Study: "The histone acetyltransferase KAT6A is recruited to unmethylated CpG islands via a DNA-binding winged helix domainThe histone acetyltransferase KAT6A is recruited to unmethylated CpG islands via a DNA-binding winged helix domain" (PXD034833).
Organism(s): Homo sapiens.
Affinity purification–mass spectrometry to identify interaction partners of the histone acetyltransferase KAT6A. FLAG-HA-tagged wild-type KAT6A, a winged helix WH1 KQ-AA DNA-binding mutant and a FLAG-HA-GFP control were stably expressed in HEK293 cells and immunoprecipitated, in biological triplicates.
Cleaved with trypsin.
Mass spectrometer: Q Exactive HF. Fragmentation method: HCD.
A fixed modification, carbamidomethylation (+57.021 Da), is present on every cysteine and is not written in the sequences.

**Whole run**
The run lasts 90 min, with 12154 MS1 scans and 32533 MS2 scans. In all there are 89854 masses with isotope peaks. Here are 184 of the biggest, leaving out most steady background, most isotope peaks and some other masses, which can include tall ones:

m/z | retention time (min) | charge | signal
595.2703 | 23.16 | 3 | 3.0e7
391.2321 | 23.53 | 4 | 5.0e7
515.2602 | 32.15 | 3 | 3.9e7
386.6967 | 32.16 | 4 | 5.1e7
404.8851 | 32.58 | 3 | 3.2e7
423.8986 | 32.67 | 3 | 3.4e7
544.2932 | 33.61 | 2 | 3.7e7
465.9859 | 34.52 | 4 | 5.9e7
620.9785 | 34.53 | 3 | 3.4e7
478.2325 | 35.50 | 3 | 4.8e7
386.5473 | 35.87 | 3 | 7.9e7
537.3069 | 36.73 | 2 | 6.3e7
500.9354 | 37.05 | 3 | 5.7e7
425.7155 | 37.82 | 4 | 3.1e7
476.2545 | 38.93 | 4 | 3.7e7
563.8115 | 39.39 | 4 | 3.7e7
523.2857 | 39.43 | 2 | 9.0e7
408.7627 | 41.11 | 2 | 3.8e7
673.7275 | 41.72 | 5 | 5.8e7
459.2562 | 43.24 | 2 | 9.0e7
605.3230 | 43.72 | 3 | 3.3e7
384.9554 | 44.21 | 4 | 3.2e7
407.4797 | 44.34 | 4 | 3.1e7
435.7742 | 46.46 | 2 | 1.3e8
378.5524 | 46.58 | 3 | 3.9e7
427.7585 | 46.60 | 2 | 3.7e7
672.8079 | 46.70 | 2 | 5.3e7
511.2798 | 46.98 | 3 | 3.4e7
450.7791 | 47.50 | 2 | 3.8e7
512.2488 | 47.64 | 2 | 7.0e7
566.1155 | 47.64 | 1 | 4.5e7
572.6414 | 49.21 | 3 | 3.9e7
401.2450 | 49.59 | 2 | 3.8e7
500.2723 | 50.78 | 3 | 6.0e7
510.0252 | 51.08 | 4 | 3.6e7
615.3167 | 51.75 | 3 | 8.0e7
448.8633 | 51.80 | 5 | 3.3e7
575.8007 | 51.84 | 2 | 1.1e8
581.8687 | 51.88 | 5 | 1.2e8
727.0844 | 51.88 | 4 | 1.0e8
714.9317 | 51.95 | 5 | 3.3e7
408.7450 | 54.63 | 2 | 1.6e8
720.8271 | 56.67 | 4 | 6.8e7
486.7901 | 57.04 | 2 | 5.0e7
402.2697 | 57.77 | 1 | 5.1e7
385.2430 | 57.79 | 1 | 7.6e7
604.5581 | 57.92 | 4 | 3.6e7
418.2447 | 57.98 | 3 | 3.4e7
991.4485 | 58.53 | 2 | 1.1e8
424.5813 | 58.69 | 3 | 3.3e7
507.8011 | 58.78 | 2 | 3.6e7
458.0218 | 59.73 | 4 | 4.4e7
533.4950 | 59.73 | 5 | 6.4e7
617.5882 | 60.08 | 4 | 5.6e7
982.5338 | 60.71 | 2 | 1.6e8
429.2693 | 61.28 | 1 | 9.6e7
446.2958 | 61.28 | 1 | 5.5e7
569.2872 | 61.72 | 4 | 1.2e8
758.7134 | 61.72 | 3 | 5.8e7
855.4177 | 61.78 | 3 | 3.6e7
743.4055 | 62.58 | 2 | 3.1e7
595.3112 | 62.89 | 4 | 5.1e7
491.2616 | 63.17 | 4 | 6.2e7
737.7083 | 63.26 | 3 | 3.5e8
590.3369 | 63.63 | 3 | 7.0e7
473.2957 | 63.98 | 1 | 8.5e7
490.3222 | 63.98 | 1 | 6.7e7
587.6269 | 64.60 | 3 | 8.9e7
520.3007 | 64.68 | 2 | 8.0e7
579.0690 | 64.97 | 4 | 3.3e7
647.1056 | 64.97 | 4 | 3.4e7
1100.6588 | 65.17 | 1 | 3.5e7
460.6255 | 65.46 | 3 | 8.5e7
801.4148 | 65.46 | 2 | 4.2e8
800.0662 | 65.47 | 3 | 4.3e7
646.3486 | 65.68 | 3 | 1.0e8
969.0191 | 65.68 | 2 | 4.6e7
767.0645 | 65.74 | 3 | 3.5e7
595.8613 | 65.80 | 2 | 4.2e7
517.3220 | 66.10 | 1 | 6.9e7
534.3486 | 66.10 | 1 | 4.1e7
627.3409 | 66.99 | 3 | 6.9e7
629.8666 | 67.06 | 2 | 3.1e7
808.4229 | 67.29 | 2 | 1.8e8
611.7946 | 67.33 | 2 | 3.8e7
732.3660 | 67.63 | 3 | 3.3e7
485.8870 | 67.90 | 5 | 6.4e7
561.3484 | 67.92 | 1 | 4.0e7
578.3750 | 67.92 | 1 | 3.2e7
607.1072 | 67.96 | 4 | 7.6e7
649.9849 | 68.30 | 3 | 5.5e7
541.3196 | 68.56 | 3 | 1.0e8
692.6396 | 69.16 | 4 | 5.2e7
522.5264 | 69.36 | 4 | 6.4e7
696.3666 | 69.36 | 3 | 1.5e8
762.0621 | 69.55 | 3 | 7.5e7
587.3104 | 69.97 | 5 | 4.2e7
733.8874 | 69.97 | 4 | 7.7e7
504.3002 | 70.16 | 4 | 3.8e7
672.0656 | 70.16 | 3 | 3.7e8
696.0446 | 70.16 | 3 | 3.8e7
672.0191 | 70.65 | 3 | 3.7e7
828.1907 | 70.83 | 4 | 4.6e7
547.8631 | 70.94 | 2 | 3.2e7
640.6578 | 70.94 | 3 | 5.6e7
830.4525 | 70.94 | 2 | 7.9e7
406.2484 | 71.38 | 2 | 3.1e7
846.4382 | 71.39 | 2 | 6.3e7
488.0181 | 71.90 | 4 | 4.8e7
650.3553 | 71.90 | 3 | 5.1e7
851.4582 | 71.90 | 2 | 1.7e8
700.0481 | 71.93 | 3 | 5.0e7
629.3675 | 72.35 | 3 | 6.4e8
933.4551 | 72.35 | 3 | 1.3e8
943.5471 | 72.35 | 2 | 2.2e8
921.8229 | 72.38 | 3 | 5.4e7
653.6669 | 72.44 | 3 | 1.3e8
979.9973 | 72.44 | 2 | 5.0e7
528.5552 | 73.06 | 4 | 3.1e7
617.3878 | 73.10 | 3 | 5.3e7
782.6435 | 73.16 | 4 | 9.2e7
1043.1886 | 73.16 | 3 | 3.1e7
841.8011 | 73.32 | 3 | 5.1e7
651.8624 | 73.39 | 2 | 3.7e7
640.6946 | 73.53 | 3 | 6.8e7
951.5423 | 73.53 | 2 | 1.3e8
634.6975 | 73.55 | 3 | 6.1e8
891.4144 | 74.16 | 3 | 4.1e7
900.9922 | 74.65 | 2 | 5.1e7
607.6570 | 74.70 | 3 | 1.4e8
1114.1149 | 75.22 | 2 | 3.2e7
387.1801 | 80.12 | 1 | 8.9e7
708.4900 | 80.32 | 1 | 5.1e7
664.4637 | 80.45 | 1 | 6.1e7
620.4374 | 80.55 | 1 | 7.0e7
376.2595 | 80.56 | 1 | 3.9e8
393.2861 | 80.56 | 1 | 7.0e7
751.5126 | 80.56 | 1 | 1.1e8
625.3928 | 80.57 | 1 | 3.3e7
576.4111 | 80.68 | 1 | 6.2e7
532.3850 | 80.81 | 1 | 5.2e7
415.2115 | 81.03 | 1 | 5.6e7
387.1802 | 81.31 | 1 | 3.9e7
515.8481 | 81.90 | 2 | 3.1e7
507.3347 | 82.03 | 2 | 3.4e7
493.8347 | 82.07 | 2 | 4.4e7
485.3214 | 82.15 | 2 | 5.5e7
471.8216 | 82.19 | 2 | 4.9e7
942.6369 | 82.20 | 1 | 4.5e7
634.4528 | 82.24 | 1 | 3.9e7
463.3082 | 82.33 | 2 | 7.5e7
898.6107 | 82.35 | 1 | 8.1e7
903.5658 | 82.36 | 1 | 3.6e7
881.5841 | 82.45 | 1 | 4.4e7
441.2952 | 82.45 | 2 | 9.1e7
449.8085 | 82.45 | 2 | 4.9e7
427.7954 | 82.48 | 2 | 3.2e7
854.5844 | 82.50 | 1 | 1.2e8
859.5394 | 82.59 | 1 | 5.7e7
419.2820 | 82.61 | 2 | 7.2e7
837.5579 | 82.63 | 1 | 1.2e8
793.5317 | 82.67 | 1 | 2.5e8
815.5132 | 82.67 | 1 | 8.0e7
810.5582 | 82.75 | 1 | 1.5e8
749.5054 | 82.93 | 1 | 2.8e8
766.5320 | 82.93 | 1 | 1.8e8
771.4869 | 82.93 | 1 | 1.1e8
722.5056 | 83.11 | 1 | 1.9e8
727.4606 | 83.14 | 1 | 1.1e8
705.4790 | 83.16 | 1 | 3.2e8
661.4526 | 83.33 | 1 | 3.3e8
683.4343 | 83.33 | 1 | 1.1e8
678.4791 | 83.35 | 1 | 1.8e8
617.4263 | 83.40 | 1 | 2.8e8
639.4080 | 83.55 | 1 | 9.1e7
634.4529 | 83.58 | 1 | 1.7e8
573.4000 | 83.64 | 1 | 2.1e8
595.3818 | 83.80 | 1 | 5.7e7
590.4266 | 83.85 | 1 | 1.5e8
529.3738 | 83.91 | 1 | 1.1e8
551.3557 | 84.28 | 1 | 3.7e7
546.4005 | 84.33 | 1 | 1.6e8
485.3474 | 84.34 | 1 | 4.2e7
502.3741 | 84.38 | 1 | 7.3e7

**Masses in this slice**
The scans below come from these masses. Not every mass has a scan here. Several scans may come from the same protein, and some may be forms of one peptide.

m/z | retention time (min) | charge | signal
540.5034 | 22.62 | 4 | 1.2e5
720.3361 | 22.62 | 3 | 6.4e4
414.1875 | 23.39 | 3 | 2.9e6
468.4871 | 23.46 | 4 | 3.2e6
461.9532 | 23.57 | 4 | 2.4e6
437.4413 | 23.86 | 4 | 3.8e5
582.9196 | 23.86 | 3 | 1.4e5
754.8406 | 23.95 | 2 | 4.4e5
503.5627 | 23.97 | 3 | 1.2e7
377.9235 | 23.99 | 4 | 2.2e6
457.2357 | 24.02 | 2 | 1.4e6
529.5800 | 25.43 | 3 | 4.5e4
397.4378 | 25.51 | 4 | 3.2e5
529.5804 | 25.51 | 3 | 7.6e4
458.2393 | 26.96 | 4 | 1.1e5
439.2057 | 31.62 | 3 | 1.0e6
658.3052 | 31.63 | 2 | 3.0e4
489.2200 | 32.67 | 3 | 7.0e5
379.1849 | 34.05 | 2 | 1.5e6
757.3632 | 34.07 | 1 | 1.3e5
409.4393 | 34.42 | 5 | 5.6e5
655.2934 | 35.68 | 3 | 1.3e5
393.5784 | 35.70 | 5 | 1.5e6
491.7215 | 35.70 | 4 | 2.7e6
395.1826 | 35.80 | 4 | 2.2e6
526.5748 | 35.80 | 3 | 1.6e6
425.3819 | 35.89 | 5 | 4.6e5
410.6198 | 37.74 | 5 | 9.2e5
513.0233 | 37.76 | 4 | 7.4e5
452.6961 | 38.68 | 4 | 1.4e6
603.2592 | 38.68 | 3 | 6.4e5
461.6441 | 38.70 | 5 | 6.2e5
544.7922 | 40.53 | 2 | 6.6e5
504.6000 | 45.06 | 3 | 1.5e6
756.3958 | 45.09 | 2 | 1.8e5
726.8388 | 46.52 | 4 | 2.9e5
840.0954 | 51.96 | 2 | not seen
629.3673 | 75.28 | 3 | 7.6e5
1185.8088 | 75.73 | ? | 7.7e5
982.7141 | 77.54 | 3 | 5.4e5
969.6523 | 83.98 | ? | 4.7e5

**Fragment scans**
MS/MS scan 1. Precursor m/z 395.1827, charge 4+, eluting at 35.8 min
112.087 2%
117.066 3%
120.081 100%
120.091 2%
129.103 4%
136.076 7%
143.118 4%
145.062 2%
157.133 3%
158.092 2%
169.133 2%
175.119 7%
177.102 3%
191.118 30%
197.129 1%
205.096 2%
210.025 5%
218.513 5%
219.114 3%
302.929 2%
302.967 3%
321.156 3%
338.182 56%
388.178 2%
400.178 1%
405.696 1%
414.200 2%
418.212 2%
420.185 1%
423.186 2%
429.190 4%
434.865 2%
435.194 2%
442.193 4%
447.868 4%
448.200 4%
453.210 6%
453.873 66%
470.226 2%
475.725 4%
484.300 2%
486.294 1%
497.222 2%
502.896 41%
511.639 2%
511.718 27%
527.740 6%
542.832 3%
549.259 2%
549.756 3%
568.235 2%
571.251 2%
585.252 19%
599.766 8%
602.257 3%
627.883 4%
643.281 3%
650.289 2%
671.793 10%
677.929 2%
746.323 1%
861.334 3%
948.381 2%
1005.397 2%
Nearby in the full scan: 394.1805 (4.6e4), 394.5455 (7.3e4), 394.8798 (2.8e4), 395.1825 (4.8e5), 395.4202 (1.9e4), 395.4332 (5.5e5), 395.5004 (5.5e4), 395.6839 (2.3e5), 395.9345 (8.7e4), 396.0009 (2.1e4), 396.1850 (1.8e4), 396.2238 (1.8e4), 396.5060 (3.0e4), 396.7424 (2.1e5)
Interpretation: AFGSGYRRDDDYR
Confidence in the match: 99%
Protein: Eukaryotic translation initiation factor 4B (EIF4B, P23588)
Peak identities:
  175.119 y1 +R
  338.182 y2 +Y
  453.210 y3 +D
  568.235 y4 +D
  434.865 y10+++
  453.873 y11+++ +G
  502.896 y12+++ +F
  219.114 b2 +AF
  420.185 b5 +GSG
  158.092 y1-NH3
  321.156 y2-NH3
  435.194 y3-H2O
  571.251 y8-NH3++
  599.766 y9-NH3++
  643.281 y10-NH3++
  671.793 y11-NH3++
  191.118 a2
  117.066 int(GS-CO)
  145.062 int(GS)
  177.102 int(FG-CO)
  205.096 int(FG)
  112.087 R-NH3 immonium
  120.081 F immonium
  136.076 Y immonium

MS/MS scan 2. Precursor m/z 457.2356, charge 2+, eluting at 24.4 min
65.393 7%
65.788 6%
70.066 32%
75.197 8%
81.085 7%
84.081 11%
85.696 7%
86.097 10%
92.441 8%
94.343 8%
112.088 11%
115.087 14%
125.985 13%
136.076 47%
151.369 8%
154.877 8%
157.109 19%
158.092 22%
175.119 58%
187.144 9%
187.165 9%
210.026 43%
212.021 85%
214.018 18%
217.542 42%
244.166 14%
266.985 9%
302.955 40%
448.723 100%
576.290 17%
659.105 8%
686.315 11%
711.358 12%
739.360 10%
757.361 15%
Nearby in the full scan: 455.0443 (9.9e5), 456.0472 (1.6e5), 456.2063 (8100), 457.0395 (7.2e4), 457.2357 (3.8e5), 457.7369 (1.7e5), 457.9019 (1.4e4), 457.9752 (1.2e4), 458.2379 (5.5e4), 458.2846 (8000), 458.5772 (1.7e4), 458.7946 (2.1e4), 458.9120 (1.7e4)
Interpretation: RAFGSGYR
Confidence in the match: 98%
Protein: Eukaryotic translation initiation factor 4B (EIF4B, P23588)
Peak identities:
  175.119 y1 +R
  686.315 y6
  757.361 y7 +A
  576.290 b6
  739.360 b7 +Y
  157.109 y1-H2O
  158.092 y1-NH3
  711.358 a7
  448.723 precursor-NH3++
  112.088 R-NH3 immonium
  136.076 Y immonium

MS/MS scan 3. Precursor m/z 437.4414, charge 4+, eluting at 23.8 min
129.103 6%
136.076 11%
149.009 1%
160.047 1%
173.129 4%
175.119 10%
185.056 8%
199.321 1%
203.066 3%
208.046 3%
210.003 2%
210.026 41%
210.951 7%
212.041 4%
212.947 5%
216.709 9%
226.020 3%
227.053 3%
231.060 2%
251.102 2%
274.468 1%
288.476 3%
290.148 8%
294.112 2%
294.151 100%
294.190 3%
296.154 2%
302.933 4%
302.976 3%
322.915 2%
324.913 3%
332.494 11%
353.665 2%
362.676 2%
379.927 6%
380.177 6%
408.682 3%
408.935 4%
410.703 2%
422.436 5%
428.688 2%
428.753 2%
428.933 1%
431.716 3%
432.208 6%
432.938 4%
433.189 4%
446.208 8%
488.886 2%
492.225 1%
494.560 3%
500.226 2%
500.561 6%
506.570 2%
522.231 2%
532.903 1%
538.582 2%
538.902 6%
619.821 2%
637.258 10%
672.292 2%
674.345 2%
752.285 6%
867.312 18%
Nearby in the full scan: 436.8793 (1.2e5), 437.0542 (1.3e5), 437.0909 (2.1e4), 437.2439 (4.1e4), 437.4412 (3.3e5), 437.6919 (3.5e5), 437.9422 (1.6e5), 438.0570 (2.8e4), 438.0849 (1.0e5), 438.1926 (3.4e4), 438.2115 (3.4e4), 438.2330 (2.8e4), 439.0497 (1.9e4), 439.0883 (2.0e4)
Interpretation: DDYSRDDYRRDDR
Confidence in the match: 98%
Protein: Eukaryotic translation initiation factor 4B (EIF4B, P23588)
Peak identities:
  175.119 y1 +R
  290.148 y2 +D
  294.151 y6+++
  332.494 y7+++ +D
  379.927 y11++++
  408.682 y12++++ +D
  231.060 b2 +DD
  637.258 b5 +YSR
  752.285 b6 +D
  867.312 b7 +D
  431.716 y6-H2O++
  432.208 y6-NH3++
  203.066 a2
  432.938 precursor-H2O++++
  433.189 precursor-NH3++++
  251.102 int(YS)
  522.231 int(DYSR)
  136.076 Y immonium
  380.177 y11++++ isotope
  408.935 y12++++ isotope

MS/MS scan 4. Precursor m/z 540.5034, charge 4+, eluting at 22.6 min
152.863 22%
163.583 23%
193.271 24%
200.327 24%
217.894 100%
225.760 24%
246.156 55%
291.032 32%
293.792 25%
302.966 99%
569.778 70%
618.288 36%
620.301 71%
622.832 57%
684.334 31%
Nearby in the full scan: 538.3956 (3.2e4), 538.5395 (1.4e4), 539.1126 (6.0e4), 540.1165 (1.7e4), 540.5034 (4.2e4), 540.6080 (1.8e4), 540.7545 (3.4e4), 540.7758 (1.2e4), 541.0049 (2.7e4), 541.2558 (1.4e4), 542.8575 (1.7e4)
Interpretation: SRTGSESSQTGTSTTSSRN[+0.9840]AR
Confidence in the match: 90%
Protein: Eukaryotic translation initiation factor 4B (EIF4B, P23588)
Peak identities:
  246.156 y2 +AR
  569.778 y11++
  620.301 y12++ +T
  684.334 y13++ +Q
  618.288 b6

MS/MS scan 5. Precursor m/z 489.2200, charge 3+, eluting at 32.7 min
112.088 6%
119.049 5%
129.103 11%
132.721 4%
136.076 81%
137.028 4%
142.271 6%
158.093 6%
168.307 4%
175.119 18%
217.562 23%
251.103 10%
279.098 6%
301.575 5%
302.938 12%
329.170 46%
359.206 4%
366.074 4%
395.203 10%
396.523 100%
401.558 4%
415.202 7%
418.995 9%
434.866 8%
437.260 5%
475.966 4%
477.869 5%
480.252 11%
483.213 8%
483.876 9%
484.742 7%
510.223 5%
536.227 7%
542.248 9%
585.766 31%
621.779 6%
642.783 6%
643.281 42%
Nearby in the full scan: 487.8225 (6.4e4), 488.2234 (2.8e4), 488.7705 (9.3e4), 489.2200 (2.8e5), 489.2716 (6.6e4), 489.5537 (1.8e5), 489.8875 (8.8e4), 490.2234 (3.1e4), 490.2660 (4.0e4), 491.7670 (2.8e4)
Interpretation: YDSDRYRDGYR
Confidence in the match: 99%
Protein: Eukaryotic translation initiation factor 4B (EIF4B, P23588)
Peak identities:
  175.119 y1 +R
  395.203 y3 +GY
  415.202 y6++ +YRD
  396.523 y9+++ +SDR
  434.866 y10+++ +D
  279.098 b2 +YD
  536.227 b8++
  158.093 y1-NH3
  484.742 y7-NH3++
  542.248 y8-NH3++
  585.766 y9-NH3++
  642.783 y10-H2O++
  643.281 y10-NH3++
  251.103 a2
  483.213 precursor-H2O+++
  112.088 R-NH3 immonium
  136.076 Y immonium

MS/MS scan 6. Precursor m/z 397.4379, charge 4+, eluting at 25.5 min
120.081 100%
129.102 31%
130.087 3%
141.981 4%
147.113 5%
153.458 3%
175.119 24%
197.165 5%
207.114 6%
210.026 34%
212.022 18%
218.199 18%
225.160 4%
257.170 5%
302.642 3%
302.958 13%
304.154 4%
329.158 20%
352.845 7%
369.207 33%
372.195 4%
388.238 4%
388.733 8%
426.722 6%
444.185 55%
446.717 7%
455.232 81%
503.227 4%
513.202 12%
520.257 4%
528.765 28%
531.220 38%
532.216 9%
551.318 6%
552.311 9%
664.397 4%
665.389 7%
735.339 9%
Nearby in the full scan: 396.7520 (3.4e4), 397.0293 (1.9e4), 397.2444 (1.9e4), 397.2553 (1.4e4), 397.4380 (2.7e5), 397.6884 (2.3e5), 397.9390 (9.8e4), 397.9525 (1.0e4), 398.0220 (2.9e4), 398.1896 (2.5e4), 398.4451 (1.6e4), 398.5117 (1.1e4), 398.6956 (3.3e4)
Interpretation: RGDDSFGDKYRDR
Confidence in the match: 99%
Protein: Eukaryotic translation initiation factor 4B (EIF4B, P23588)
Peak identities:
  175.119 y1 +R
  369.207 y5++
  426.722 y6++ +D
  455.232 y7++ +G
  528.765 y8++ +F
  352.845 y8+++
  329.158 b3 +RGD
  444.185 b4 +D
  531.220 b5 +S
  446.717 y7-NH3++
  520.257 y8-NH3++
  513.202 b5-H2O
  120.081 F immonium

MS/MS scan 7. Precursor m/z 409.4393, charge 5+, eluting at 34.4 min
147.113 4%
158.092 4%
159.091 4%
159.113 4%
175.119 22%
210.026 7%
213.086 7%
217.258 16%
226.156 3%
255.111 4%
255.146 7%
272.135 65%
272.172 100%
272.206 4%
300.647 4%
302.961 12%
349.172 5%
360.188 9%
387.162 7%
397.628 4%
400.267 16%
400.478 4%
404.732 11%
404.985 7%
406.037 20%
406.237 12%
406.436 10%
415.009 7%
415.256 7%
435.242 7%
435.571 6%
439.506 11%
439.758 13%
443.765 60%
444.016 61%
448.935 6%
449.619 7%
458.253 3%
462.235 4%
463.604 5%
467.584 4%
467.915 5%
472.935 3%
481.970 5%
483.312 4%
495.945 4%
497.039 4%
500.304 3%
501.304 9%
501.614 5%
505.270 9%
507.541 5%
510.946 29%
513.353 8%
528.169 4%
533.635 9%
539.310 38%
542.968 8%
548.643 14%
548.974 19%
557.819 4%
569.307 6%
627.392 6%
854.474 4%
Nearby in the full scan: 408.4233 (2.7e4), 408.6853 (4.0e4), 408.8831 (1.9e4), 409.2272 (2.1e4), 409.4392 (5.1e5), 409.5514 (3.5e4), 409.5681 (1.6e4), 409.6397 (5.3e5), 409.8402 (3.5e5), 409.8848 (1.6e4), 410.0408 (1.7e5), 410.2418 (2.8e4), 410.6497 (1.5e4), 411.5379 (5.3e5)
Interpretation: RDDRGPPQRPKLNLKPR
Confidence in the match: 99%
Protein: Eukaryotic translation initiation factor 4B (EIF4B, P23588)
Peak identities:
  175.119 y1 +R
  272.172 y2 +P
  400.267 y3 +K
  513.353 y4 +L
  627.392 y5 +N
  483.312 y8++ +PKL
  449.619 y11+++ +PQR
  481.970 y12+++ +P
  272.135 b2 +RD
  387.162 b3 +D
  300.647 b5++ +RG
  349.172 b6++ +P
  360.188 b9+++ +PQR
  435.242 b11+++ +PK
  472.935 b12+++ +L
  510.946 b13+++ +N
  548.643 b14+++ +L
  158.092 y1-NH3
  255.146 y2-NH3
  255.111 b2-NH3
  406.037 precursor-NH3^5
  226.156 int(PK)
  406.237 precursor-NH3^5 isotope
  406.436 precursor-NH3^5 2nd isotope
  548.974 b14+++ isotope

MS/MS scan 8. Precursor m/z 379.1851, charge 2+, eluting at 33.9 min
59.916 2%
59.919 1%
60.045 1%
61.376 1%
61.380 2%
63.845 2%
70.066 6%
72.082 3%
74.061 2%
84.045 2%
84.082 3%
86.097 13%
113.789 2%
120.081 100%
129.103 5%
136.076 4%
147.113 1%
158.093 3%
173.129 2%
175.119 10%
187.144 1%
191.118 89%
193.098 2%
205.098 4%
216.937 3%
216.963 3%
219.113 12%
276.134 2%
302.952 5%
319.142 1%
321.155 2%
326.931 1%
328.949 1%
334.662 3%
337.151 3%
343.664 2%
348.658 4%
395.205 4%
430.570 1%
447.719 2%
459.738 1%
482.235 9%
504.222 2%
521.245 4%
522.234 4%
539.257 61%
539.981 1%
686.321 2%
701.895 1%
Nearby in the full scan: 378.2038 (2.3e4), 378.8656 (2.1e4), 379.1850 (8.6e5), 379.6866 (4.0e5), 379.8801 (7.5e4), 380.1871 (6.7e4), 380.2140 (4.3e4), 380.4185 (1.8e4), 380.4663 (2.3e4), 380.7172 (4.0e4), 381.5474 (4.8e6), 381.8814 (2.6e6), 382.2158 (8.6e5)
Interpretation: AFGSGYR
Confidence in the match: 99%
Protein: Eukaryotic translation initiation factor 4B (EIF4B, P23588)
Peak identities:
  175.119 y1 +R
  395.205 y3 +GY
  482.235 y4 +S
  539.257 y5 +G
  686.321 y6 +F
  343.664 y6++
  219.113 b2 +AF
  276.134 b3 +G
  158.093 y1-NH3
  321.155 y2-NH3
  521.245 y5-H2O
  522.234 y5-NH3
  334.662 y6-H2O++
  191.118 a2
  205.098 int(FG)
  60.045 S immonium
  120.081 F immonium
  136.076 Y immonium

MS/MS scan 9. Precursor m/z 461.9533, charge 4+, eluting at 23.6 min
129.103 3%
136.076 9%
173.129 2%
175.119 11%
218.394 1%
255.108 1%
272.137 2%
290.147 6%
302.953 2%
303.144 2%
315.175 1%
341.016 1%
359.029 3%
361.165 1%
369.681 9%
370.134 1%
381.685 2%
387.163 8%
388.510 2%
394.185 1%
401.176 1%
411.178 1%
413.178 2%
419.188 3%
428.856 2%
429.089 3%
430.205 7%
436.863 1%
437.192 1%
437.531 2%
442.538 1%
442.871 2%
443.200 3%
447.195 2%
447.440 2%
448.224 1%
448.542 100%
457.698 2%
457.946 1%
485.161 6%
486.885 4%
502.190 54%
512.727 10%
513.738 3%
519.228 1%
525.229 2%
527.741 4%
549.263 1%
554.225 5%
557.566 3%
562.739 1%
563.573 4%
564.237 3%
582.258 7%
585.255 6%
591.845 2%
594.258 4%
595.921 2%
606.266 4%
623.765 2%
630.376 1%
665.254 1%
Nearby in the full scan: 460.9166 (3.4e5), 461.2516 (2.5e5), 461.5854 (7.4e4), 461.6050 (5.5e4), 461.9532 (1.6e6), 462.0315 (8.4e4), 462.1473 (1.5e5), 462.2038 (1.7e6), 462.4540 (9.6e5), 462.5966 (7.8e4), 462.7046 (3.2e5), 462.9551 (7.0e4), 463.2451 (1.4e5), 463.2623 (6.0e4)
Interpretation: RDDDYRGGGDRYEDR
Confidence in the match: 99%
Protein: Eukaryotic translation initiation factor 4B (EIF4B, P23588)
Peak identities:
  175.119 y1 +R
  290.147 y2 +D
  419.188 y3 +E
  582.258 y4 +Y
  369.681 y5++ +R
  512.727 y9++
  394.185 y10+++ +R
  448.542 y11+++ +Y
  486.885 y12+++ +D
  525.229 y13+++ +D
  563.573 y14+++ +D
  272.137 b2 +RD
  387.163 b3 +D
  502.190 b4 +D
  665.254 b5 +Y
  411.178 b6++ +R
  554.225 b10++
  519.228 b13+++ +RYE
  557.566 b14+++ +D
  401.176 y3-H2O
  564.237 y4-H2O
  361.165 y5-NH3++
  447.195 y7-NH3++
  255.108 b2-NH3
  370.134 b3-NH3
  485.161 b4-NH3
  623.765 b11-NH3++
  457.698 precursor-NH3++++
  136.076 Y immonium
  457.946 precursor-NH3++++ isotope

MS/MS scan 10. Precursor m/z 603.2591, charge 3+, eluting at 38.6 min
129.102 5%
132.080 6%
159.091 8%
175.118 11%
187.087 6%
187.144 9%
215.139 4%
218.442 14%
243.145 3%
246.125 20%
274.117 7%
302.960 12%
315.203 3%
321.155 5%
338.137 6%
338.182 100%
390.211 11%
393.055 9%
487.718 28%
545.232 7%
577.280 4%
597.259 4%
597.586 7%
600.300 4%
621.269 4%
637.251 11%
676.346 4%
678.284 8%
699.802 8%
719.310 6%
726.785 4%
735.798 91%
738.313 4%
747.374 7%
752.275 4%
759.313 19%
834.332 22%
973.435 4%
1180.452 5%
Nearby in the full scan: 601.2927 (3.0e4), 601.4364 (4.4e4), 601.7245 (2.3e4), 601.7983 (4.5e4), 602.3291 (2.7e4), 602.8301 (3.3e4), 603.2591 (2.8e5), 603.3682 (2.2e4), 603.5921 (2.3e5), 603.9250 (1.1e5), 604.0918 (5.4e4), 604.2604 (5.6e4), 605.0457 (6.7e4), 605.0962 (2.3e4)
Interpretation: SWSSRDDYSRDDYR
Confidence in the match: 90%
Protein: Eukaryotic translation initiation factor 4B (EIF4B, P23588)
Peak identities:
  175.118 y1 +R
  338.182 y2 +Y
  487.718 y7++
  545.232 y8++ +D
  274.117 b2 +SW
  719.310 b6
  834.332 b7 +D
  678.284 b11++
  735.798 b12++ +D
  321.155 y2-NH3
  759.313 y12-NH3++
  726.785 b12-H2O++
  246.125 a2
  597.259 precursor-H2O+++
  597.586 precursor-NH3+++
  159.091 W immonium

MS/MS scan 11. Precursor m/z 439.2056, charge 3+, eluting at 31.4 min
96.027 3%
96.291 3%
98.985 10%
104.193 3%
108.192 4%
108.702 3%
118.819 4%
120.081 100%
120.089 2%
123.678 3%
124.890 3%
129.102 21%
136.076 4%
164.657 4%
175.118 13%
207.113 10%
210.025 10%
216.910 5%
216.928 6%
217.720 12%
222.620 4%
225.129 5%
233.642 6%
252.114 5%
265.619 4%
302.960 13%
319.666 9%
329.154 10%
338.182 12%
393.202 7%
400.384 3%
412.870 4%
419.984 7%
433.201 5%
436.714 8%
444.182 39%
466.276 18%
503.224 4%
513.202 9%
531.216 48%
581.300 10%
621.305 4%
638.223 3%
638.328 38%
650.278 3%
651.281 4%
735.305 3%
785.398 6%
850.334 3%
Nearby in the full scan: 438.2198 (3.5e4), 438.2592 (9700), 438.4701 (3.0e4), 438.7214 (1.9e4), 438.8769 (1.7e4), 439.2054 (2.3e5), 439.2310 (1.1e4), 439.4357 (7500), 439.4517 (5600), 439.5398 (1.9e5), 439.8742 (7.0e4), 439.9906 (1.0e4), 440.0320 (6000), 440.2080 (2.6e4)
Relative to scan 6, this peptide measures about 271.13 Da lighter. The peaks in common include scan 6's b3, b4, b5 and y1. Moved by the same mass, divided by the ion's charge: scan 6's y5++ to 233.642 (y3++ here), y7++ to 319.666 (y5++ here), y8++ to 393.202 (y6++ here).
Interpretation: RGDDSFGDKYR
Confidence in the match: 99%
Protein: Eukaryotic translation initiation factor 4B (EIF4B, P23588)
Peak identities:
  175.118 y1 +R
  338.182 y2 +Y
  466.276 y3 +K
  233.642 y3++
  581.300 y4 +D
  638.328 y5 +G
  319.666 y5++
  785.398 y6 +F
  393.202 y6++
  436.714 y7++ +S
  329.154 b3 +RGD
  444.182 b4 +D
  531.216 b5 +S
  735.305 b7 +FG
  850.334 b8 +D
  225.129 y3-NH3++
  621.305 y5-NH3
  513.202 b5-H2O
  433.201 precursor-H2O+++
  120.081 F immonium
  136.076 Y immonium

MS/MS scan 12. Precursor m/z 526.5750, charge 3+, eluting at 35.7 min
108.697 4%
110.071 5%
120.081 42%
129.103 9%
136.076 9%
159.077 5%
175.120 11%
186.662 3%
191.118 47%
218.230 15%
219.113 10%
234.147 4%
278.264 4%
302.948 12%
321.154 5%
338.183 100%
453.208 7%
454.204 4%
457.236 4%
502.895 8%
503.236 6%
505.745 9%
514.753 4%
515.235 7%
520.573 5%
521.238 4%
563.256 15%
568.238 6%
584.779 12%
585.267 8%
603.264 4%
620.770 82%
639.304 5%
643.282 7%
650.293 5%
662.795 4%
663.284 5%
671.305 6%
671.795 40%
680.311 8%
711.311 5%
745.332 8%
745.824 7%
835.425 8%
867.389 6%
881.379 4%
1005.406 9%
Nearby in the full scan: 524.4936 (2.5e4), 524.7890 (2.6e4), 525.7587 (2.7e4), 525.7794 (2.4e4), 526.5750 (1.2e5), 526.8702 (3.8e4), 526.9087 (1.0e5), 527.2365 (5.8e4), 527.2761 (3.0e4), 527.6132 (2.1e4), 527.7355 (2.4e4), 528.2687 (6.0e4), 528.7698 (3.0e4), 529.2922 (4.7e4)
The same neutral mass as scan 1, in a different charge state and at about the same time. Recurring here: that scan's b2, y1, y2, y3, y4 and y12+++.
Interpretation: AFGSGYRRDDDYR
Confidence in the match: 90%
Protein: Eukaryotic translation initiation factor 4B (EIF4B, P23588)
Peak identities:
  175.120 y1 +R
  338.183 y2 +Y
  453.208 y3 +D
  568.238 y4 +D
  680.311 y11++
  502.895 y12+++ +F
  219.113 b2 +AF
  505.745 b9++
  563.256 b10++ +D
  620.770 b11++ +D
  321.154 y2-NH3
  643.282 y10-NH3++
  671.305 y11-H2O++
  671.795 y11-NH3++
  745.332 y12-NH3++
  191.118 a2
  520.573 precursor-H2O+++
  120.081 F immonium
  136.076 Y immonium

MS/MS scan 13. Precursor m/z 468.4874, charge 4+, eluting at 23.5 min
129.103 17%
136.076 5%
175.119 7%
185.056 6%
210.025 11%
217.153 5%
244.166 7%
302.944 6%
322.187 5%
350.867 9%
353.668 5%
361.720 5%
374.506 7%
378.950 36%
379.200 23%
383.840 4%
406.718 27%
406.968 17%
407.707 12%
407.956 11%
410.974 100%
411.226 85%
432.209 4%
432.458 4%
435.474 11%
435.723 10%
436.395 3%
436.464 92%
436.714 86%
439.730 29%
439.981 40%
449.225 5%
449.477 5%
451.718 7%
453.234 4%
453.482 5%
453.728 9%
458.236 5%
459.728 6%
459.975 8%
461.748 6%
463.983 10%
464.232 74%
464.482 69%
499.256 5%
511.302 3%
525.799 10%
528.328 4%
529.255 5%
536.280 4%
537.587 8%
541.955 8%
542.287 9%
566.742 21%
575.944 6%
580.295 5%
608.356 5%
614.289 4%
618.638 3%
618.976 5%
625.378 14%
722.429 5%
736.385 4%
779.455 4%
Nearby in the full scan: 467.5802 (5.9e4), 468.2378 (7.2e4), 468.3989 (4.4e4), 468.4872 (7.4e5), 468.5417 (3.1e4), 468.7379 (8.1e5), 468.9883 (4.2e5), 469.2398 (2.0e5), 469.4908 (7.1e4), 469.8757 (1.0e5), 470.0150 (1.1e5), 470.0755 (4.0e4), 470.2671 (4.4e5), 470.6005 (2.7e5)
Interpretation: DDYRRDDRGPPQRPK
Confidence in the match: 99%
Protein: Eukaryotic translation initiation factor 4B (EIF4B, P23588)
Peak identities:
  244.166 y2 +PK
  528.328 y4 +QR
  625.378 y5 +P
  722.429 y6 +P
  361.720 y6++
  779.455 y7 +G
  525.799 y9++ +DR
  350.867 y9+++
  410.974 y13++++
  439.730 y14++++ +D
  353.668 b5++
  383.840 b9+++
  129.103 y1-H2O
  511.302 y4-NH3
  608.356 y5-NH3
  566.742 b9-NH3++
  463.983 precursor-H2O++++
  464.232 precursor-NH3++++
  136.076 Y immonium
  411.226 y13++++ isotope
  439.981 y14++++ isotope
  464.482 precursor-NH3++++ isotope

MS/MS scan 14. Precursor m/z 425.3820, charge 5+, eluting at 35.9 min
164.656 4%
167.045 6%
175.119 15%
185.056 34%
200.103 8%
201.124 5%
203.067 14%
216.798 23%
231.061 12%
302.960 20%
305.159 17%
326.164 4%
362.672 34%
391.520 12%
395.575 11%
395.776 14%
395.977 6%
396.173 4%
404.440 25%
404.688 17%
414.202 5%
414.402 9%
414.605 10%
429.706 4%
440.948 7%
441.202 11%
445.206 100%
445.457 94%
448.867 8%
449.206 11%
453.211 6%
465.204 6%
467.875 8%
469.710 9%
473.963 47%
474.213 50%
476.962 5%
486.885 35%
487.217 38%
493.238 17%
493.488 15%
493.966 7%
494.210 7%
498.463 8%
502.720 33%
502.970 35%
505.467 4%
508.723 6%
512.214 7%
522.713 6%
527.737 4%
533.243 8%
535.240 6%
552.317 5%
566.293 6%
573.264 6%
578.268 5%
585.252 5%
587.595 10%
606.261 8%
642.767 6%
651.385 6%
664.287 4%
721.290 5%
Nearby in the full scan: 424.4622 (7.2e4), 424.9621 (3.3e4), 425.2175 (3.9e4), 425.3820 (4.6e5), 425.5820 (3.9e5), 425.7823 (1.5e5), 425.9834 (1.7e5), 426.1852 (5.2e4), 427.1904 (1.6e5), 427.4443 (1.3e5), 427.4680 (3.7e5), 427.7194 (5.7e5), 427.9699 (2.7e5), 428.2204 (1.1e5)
Interpretation: DDDYRGGGDRYEDRYDR
Confidence in the match: 99%
Protein: Eukaryotic translation initiation factor 4B (EIF4B, P23588)
Peak identities:
  175.119 y1 +R
  453.211 y3 +YD
  305.159 y4++ +R
  362.672 y5++ +D
  508.723 y7++ +YE
  391.520 y8+++ +R
  448.867 y10+++ +GD
  467.875 y11+++ +G
  486.885 y12+++ +G
  231.061 b2 +DD
  578.268 y8-NH3++
  664.287 y10-NH3++
  203.067 a2
  487.217 y12+++ isotope

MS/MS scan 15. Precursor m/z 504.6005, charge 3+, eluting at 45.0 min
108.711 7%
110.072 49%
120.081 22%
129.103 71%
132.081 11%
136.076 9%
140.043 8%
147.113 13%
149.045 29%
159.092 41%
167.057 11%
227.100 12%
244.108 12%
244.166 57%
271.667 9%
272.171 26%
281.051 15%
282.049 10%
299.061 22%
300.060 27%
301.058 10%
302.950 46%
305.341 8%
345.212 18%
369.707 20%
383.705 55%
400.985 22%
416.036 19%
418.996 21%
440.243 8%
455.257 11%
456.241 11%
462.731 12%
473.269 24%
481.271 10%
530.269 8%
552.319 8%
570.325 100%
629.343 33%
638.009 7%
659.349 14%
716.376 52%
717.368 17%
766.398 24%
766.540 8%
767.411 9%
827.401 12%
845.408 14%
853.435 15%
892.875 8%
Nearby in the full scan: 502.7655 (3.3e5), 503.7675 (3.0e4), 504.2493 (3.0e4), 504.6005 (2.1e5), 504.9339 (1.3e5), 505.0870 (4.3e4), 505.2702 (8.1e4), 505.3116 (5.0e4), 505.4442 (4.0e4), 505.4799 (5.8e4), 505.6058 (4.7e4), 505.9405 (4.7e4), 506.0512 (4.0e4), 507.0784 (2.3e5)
Interpretation: AGLKEAPEGWQTPK
Confidence in the match: 99%
Protein: Small ribosomal subunit protein mS38 (AURKAIP1, Q9NWT8)
Peak identities:
  147.113 y1 +K
  244.166 y2 +P
  345.212 y3 +T
  473.269 y4 +Q
  659.349 y5 +W
  716.376 y6 +G
  845.408 y7 +E
  570.325 b6
  853.435 b9 +PEG
  129.103 y1-H2O
  455.257 y4-H2O
  456.241 y4-NH3
  827.401 y7-H2O
  462.731 y8-H2O++
  481.271 b5-H2O
  552.319 b6-H2O
  159.092 W immonium

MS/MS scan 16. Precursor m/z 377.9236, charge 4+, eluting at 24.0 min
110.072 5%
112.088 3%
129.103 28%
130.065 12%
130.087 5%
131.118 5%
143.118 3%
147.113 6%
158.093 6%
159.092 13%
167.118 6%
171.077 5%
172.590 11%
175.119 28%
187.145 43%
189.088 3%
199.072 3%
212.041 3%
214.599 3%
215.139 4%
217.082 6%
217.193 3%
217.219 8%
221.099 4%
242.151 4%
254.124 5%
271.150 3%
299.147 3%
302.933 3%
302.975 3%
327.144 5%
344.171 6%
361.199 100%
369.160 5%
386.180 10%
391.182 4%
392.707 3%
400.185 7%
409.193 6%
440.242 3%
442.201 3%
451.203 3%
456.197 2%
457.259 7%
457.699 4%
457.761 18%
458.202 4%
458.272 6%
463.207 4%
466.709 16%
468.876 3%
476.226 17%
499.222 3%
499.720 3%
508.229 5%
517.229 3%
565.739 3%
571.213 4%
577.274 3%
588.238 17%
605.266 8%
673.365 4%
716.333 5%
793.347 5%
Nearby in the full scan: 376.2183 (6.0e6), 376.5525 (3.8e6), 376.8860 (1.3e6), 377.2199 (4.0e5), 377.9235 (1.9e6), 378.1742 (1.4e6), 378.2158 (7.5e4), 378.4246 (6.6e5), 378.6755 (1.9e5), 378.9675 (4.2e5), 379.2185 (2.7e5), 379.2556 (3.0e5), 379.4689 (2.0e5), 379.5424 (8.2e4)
Interpretation: NRDSDKTDTDWR
Confidence in the match: 99%
Protein: Eukaryotic translation initiation factor 4B (EIF4B, P23588)
Peak identities:
  175.119 y1 +R
  361.199 y2 +W
  476.226 y3 +D
  577.274 y4 +T
  793.347 y6 +TD
  271.150 b2 +NR
  386.180 b3 +D
  588.238 b5 +SD
  716.333 b6 +K
  409.193 b7++ +T
  466.709 b8++ +D
  517.229 b9++ +T
  158.093 y1-NH3
  344.171 y2-NH3
  172.590 y2-NH3++
  254.124 b2-NH3
  571.213 b5-NH3
  400.185 b7-H2O++
  457.699 b8-H2O++
  508.229 b9-H2O++
  565.739 b10-H2O++
  189.088 int(TD-CO)
  199.072 int(TD-H2O)
  217.082 int(TD)
  112.088 R-NH3 immonium
  159.092 W immonium
  458.202 b8-H2O++ isotope

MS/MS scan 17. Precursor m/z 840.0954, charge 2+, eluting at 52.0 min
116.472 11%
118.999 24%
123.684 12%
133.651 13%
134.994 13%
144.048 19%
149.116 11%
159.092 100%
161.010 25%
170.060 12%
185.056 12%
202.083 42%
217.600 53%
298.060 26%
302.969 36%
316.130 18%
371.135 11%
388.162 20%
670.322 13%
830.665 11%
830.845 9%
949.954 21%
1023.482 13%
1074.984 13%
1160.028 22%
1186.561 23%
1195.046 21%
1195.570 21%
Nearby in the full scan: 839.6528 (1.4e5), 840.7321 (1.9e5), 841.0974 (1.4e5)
Interpretation: unidentified

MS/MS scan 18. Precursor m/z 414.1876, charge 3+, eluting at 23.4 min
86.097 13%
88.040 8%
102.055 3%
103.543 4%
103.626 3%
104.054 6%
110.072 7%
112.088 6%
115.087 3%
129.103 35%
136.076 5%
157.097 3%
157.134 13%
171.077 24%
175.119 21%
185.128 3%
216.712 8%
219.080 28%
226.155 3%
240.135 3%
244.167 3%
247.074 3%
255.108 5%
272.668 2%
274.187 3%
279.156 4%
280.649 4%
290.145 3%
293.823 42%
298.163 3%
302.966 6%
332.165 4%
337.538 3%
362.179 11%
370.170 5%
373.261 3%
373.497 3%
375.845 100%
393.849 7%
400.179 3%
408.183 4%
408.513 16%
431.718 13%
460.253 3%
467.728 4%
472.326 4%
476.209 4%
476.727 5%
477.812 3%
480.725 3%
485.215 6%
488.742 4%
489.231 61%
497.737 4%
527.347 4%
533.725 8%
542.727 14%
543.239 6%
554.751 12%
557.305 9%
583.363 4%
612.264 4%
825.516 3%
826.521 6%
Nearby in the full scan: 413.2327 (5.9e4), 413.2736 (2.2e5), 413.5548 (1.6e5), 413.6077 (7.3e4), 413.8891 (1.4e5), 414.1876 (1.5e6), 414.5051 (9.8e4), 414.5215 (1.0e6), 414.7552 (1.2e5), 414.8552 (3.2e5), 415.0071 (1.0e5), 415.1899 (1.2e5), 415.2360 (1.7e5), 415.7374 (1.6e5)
Interpretation: DMDRYGGRDR
Confidence in the match: 95%
Protein: Eukaryotic translation initiation factor 4B (EIF4B, P23588)
Peak identities:
  175.119 y1 +R
  290.145 y2 +D
  280.649 y5++ +GGR
  362.179 y6++ +Y
  293.823 y7+++ +R
  497.737 y8++ +D
  332.165 y8+++
  375.845 y9+++ +M
  247.074 b2 +DM
  476.209 b8++
  533.725 b9++ +D
  431.718 y7-NH3++
  488.742 y8-H2O++
  489.231 y8-NH3++
  554.751 y9-NH3++
  88.040 a1
  219.080 a2
  408.183 precursor-H2O+++
  408.513 precursor-NH3+++
  104.054 M immonium
  112.088 R-NH3 immonium
  136.076 Y immonium

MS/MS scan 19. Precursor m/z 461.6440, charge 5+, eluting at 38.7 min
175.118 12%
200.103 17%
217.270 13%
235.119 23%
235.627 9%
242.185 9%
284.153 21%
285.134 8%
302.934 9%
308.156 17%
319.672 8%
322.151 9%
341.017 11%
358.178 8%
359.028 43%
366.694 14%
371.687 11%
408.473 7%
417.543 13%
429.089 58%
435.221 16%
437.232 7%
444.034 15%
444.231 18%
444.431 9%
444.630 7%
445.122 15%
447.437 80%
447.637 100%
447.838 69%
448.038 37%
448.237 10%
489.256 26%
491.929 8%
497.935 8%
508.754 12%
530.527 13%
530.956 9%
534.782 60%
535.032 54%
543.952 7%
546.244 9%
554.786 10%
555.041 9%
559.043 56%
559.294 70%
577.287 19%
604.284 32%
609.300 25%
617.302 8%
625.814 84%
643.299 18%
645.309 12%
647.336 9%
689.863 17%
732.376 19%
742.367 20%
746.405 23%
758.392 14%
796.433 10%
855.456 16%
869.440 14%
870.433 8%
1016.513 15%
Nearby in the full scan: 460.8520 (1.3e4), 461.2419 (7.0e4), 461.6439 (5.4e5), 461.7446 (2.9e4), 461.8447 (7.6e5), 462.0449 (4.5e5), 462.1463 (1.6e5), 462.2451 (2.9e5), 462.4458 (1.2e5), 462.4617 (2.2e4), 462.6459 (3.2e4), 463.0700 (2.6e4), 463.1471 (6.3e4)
Interpretation: APSRNGMVLKPHFHKDWQR
Confidence in the match: 99%
Protein: Large ribosomal subunit protein eL13 (RPL13, P26373)
Peak identities:
  175.118 y1 +R
  489.256 y3 +WQ
  604.284 y4 +D
  732.376 y5 +K
  366.694 y5++
  869.440 y6 +H
  435.221 y6++
  1016.513 y7 +F
  508.754 y7++
  577.287 y8++ +H
  625.814 y9++ +P
  417.543 y9+++
  689.863 y10++ +K
  746.405 y11++ +L
  497.935 y11+++
  530.956 y12+++ +V
  447.437 y18^5
  358.178 y5-NH3++
  617.302 y9-NH3++
  643.299 int(PSRNGM)
  647.336 int(PHFHK)
  447.637 y18^5 isotope
  447.838 y18^5 2nd isotope
  448.038 y18^5 3rd isotope

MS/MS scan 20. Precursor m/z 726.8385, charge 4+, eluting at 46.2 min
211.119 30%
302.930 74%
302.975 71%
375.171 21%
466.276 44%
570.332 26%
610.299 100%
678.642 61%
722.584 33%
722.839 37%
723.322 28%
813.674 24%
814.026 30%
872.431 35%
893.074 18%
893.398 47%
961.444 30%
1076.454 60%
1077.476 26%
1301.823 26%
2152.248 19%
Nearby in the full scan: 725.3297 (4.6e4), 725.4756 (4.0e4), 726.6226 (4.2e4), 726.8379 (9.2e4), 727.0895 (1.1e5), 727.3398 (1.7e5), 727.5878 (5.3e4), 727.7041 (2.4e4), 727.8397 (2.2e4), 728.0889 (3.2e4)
Interpretation: ARPATDSFDDYPPRRGDDSFGDKYR
Confidence in the match: 60%
Other contenders: other (prob. 40%)
Protein: Eukaryotic translation initiation factor 4B (EIF4B, P23588), if the peptide is right
Peak identities:
  466.276 y3 +KYR
  872.431 y7
  610.299 y15+++
  893.074 y23+++
  961.444 b9
  211.119 b2-NH3
  722.584 precursor-NH3++++
  722.839 precursor-NH3++++ isotope

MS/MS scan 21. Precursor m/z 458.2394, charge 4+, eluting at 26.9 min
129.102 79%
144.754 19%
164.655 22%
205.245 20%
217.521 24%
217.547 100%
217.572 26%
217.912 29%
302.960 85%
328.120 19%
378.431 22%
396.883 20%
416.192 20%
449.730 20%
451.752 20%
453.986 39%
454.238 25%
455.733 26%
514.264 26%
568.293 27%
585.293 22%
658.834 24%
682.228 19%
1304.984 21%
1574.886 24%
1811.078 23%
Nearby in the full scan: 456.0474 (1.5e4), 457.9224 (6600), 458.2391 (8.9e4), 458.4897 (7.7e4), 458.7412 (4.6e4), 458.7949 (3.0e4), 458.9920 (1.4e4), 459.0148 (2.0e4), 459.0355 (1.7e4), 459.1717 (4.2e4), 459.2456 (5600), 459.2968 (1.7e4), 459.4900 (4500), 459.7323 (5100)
Interpretation: EREVEERLQKEQEK
Confidence in the match: 60%
Other contenders: other (prob. 40%)
Protein: Eukaryotic translation initiation factor 4B (EIF4B, P23588), if the peptide is right
Peak identities:
  451.752 y7++
  658.834 y10++ +EER
  514.264 b4
  585.293 b9++
  129.102 y1-H2O
  453.986 precursor-NH3++++
  454.238 precursor-NH3++++ isotope

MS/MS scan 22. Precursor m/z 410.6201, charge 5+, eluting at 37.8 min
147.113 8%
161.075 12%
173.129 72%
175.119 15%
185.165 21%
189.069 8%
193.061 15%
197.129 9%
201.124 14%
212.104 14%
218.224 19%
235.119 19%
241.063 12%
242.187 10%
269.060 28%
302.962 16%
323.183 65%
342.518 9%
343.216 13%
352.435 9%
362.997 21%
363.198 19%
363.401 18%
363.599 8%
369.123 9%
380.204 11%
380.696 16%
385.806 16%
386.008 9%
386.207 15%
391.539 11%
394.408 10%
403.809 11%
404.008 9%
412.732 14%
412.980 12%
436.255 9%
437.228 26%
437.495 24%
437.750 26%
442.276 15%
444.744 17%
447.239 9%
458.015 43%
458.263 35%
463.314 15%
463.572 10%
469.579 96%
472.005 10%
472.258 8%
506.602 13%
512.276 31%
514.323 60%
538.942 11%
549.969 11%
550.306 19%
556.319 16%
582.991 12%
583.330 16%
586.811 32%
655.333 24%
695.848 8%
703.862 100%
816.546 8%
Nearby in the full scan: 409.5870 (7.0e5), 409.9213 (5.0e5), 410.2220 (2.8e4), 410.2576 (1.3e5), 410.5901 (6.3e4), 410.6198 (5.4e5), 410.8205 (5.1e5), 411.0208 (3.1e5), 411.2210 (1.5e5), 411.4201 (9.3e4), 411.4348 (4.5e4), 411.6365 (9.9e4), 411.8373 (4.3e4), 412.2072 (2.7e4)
Interpretation: NGMVLKPHFHKDWQRR
Confidence in the match: 99%
Protein: Large ribosomal subunit protein eL13 (RPL13, P26373)
Peak identities:
  175.119 y1 +R
  323.183 y4++ +WQR
  380.696 y5++ +D
  444.744 y6++ +K
  342.518 y7+++ +H
  586.811 y8++ +F
  391.539 y8+++
  655.333 y9++ +H
  437.228 y9+++
  703.862 y10++ +P
  469.579 y10+++
  512.276 y11+++ +K
  549.969 y12+++ +L
  582.991 y13+++ +V
  550.306 y12+++ isotope
  583.330 y13+++ isotope

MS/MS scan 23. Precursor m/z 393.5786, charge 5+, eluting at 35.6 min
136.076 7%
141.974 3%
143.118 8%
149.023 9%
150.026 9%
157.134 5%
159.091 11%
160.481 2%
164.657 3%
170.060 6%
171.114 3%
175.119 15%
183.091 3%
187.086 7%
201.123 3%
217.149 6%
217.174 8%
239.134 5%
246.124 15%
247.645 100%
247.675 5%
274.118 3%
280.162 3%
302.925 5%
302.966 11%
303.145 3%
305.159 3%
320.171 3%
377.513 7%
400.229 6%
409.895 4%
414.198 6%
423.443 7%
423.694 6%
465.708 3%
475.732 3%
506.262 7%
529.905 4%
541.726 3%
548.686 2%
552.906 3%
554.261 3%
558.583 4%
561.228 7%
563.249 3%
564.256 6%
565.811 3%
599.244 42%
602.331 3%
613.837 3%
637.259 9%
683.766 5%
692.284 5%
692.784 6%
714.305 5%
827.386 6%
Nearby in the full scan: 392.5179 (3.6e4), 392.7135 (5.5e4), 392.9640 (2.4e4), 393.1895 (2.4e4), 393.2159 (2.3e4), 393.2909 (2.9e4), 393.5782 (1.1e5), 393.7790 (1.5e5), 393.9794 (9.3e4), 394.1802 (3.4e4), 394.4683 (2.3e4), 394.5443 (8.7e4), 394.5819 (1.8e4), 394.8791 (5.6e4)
Interpretation: SWSSRDDYSRDDYRR
Confidence in the match: 90%
Protein: Eukaryotic translation initiation factor 4B (EIF4B, P23588)
Peak identities:
  175.119 y1 +R
  247.645 y3++ +YR
  305.159 y4++ +D
  377.513 y8+++
  564.256 y13+++
  274.118 b2 +SW
  239.134 y3-NH3++
  246.124 a2
  320.171 int(YR)
  136.076 Y immonium
  159.091 W immonium

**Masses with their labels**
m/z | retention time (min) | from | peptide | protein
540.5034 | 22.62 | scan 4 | SRTGSESSQTGTSTTSSRN[+0.9840]AR | EIF4B
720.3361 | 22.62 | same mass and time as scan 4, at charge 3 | SRTGSESSQTGTSTTSSRN[+0.9840]AR | EIF4B
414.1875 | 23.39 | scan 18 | DMDRYGGRDR | EIF4B
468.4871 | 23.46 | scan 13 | DDYRRDDRGPPQRPK | EIF4B
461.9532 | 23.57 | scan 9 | RDDDYRGGGDRYEDR | EIF4B
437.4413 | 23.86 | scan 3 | DDYSRDDYRRDDR | EIF4B
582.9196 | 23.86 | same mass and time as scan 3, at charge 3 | DDYSRDDYRRDDR | EIF4B
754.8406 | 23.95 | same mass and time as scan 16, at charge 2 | NRDSDKTDTDWR | EIF4B
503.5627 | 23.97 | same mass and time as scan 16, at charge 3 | NRDSDKTDTDWR | EIF4B
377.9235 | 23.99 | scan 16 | NRDSDKTDTDWR | EIF4B
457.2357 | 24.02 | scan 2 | RAFGSGYR | EIF4B
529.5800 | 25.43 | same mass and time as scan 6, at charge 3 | RGDDSFGDKYRDR | EIF4B
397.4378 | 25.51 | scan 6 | RGDDSFGDKYRDR | EIF4B
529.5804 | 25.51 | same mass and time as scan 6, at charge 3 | RGDDSFGDKYRDR | EIF4B
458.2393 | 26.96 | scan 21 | EREVEERLQKEQEK (uncertain) | EIF4B, if the peptide is right
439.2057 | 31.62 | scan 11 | RGDDSFGDKYR | EIF4B
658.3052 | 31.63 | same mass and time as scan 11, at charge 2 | RGDDSFGDKYR | EIF4B
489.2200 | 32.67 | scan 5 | YDSDRYRDGYR | EIF4B
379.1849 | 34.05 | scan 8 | AFGSGYR | EIF4B
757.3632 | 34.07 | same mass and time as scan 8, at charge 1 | AFGSGYR | EIF4B
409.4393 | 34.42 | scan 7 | RDDRGPPQRPKLNLKPR | EIF4B
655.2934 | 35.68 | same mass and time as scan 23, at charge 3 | SWSSRDDYSRDDYRR | EIF4B
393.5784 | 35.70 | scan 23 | SWSSRDDYSRDDYRR | EIF4B
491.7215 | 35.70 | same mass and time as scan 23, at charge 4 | SWSSRDDYSRDDYRR | EIF4B
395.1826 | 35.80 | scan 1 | AFGSGYRRDDDYR | EIF4B
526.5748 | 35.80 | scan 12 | AFGSGYRRDDDYR | EIF4B
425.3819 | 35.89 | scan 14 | DDDYRGGGDRYEDRYDR | EIF4B
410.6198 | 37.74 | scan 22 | NGMVLKPHFHKDWQRR | RPL13
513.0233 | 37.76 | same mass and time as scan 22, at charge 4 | NGMVLKPHFHKDWQRR | RPL13
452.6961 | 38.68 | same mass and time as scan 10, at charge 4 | SWSSRDDYSRDDYR | EIF4B
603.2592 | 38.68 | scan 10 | SWSSRDDYSRDDYR | EIF4B
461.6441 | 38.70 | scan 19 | APSRNGMVLKPHFHKDWQR | RPL13
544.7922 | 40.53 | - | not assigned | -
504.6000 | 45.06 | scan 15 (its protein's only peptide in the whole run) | AGLKEAPEGWQTPK | AURKAIP1 (rests on one peptide)
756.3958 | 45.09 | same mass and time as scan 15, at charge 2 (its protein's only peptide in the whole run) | AGLKEAPEGWQTPK | AURKAIP1 (rests on one peptide)
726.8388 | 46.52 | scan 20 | ARPATDSFDDYPPRRGDDSFGDKYR (uncertain) | EIF4B, if the peptide is right
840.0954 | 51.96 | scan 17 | not assigned | -
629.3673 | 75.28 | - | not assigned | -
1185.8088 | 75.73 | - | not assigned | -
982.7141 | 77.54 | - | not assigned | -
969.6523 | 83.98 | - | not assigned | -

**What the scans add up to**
- Scans 1, 2, 3, 4, 5, 6, 7, 8, 9, 10, 11, 12, 13, 14, 16, 18 and 23: 16 peptides of Eukaryotic translation initiation factor 4B (EIF4B, P23588). These scans cover residues 189-200, 215-238, 248-257, 279-304, 309-339 and 418-438 of its 611 residues. Scans 20 and 21 may belong here too.
- Scans 19 and 22: 2 peptides of Large ribosomal subunit protein eL13 (RPL13, P26373). These scans cover residues 2-21 of its 211 residues.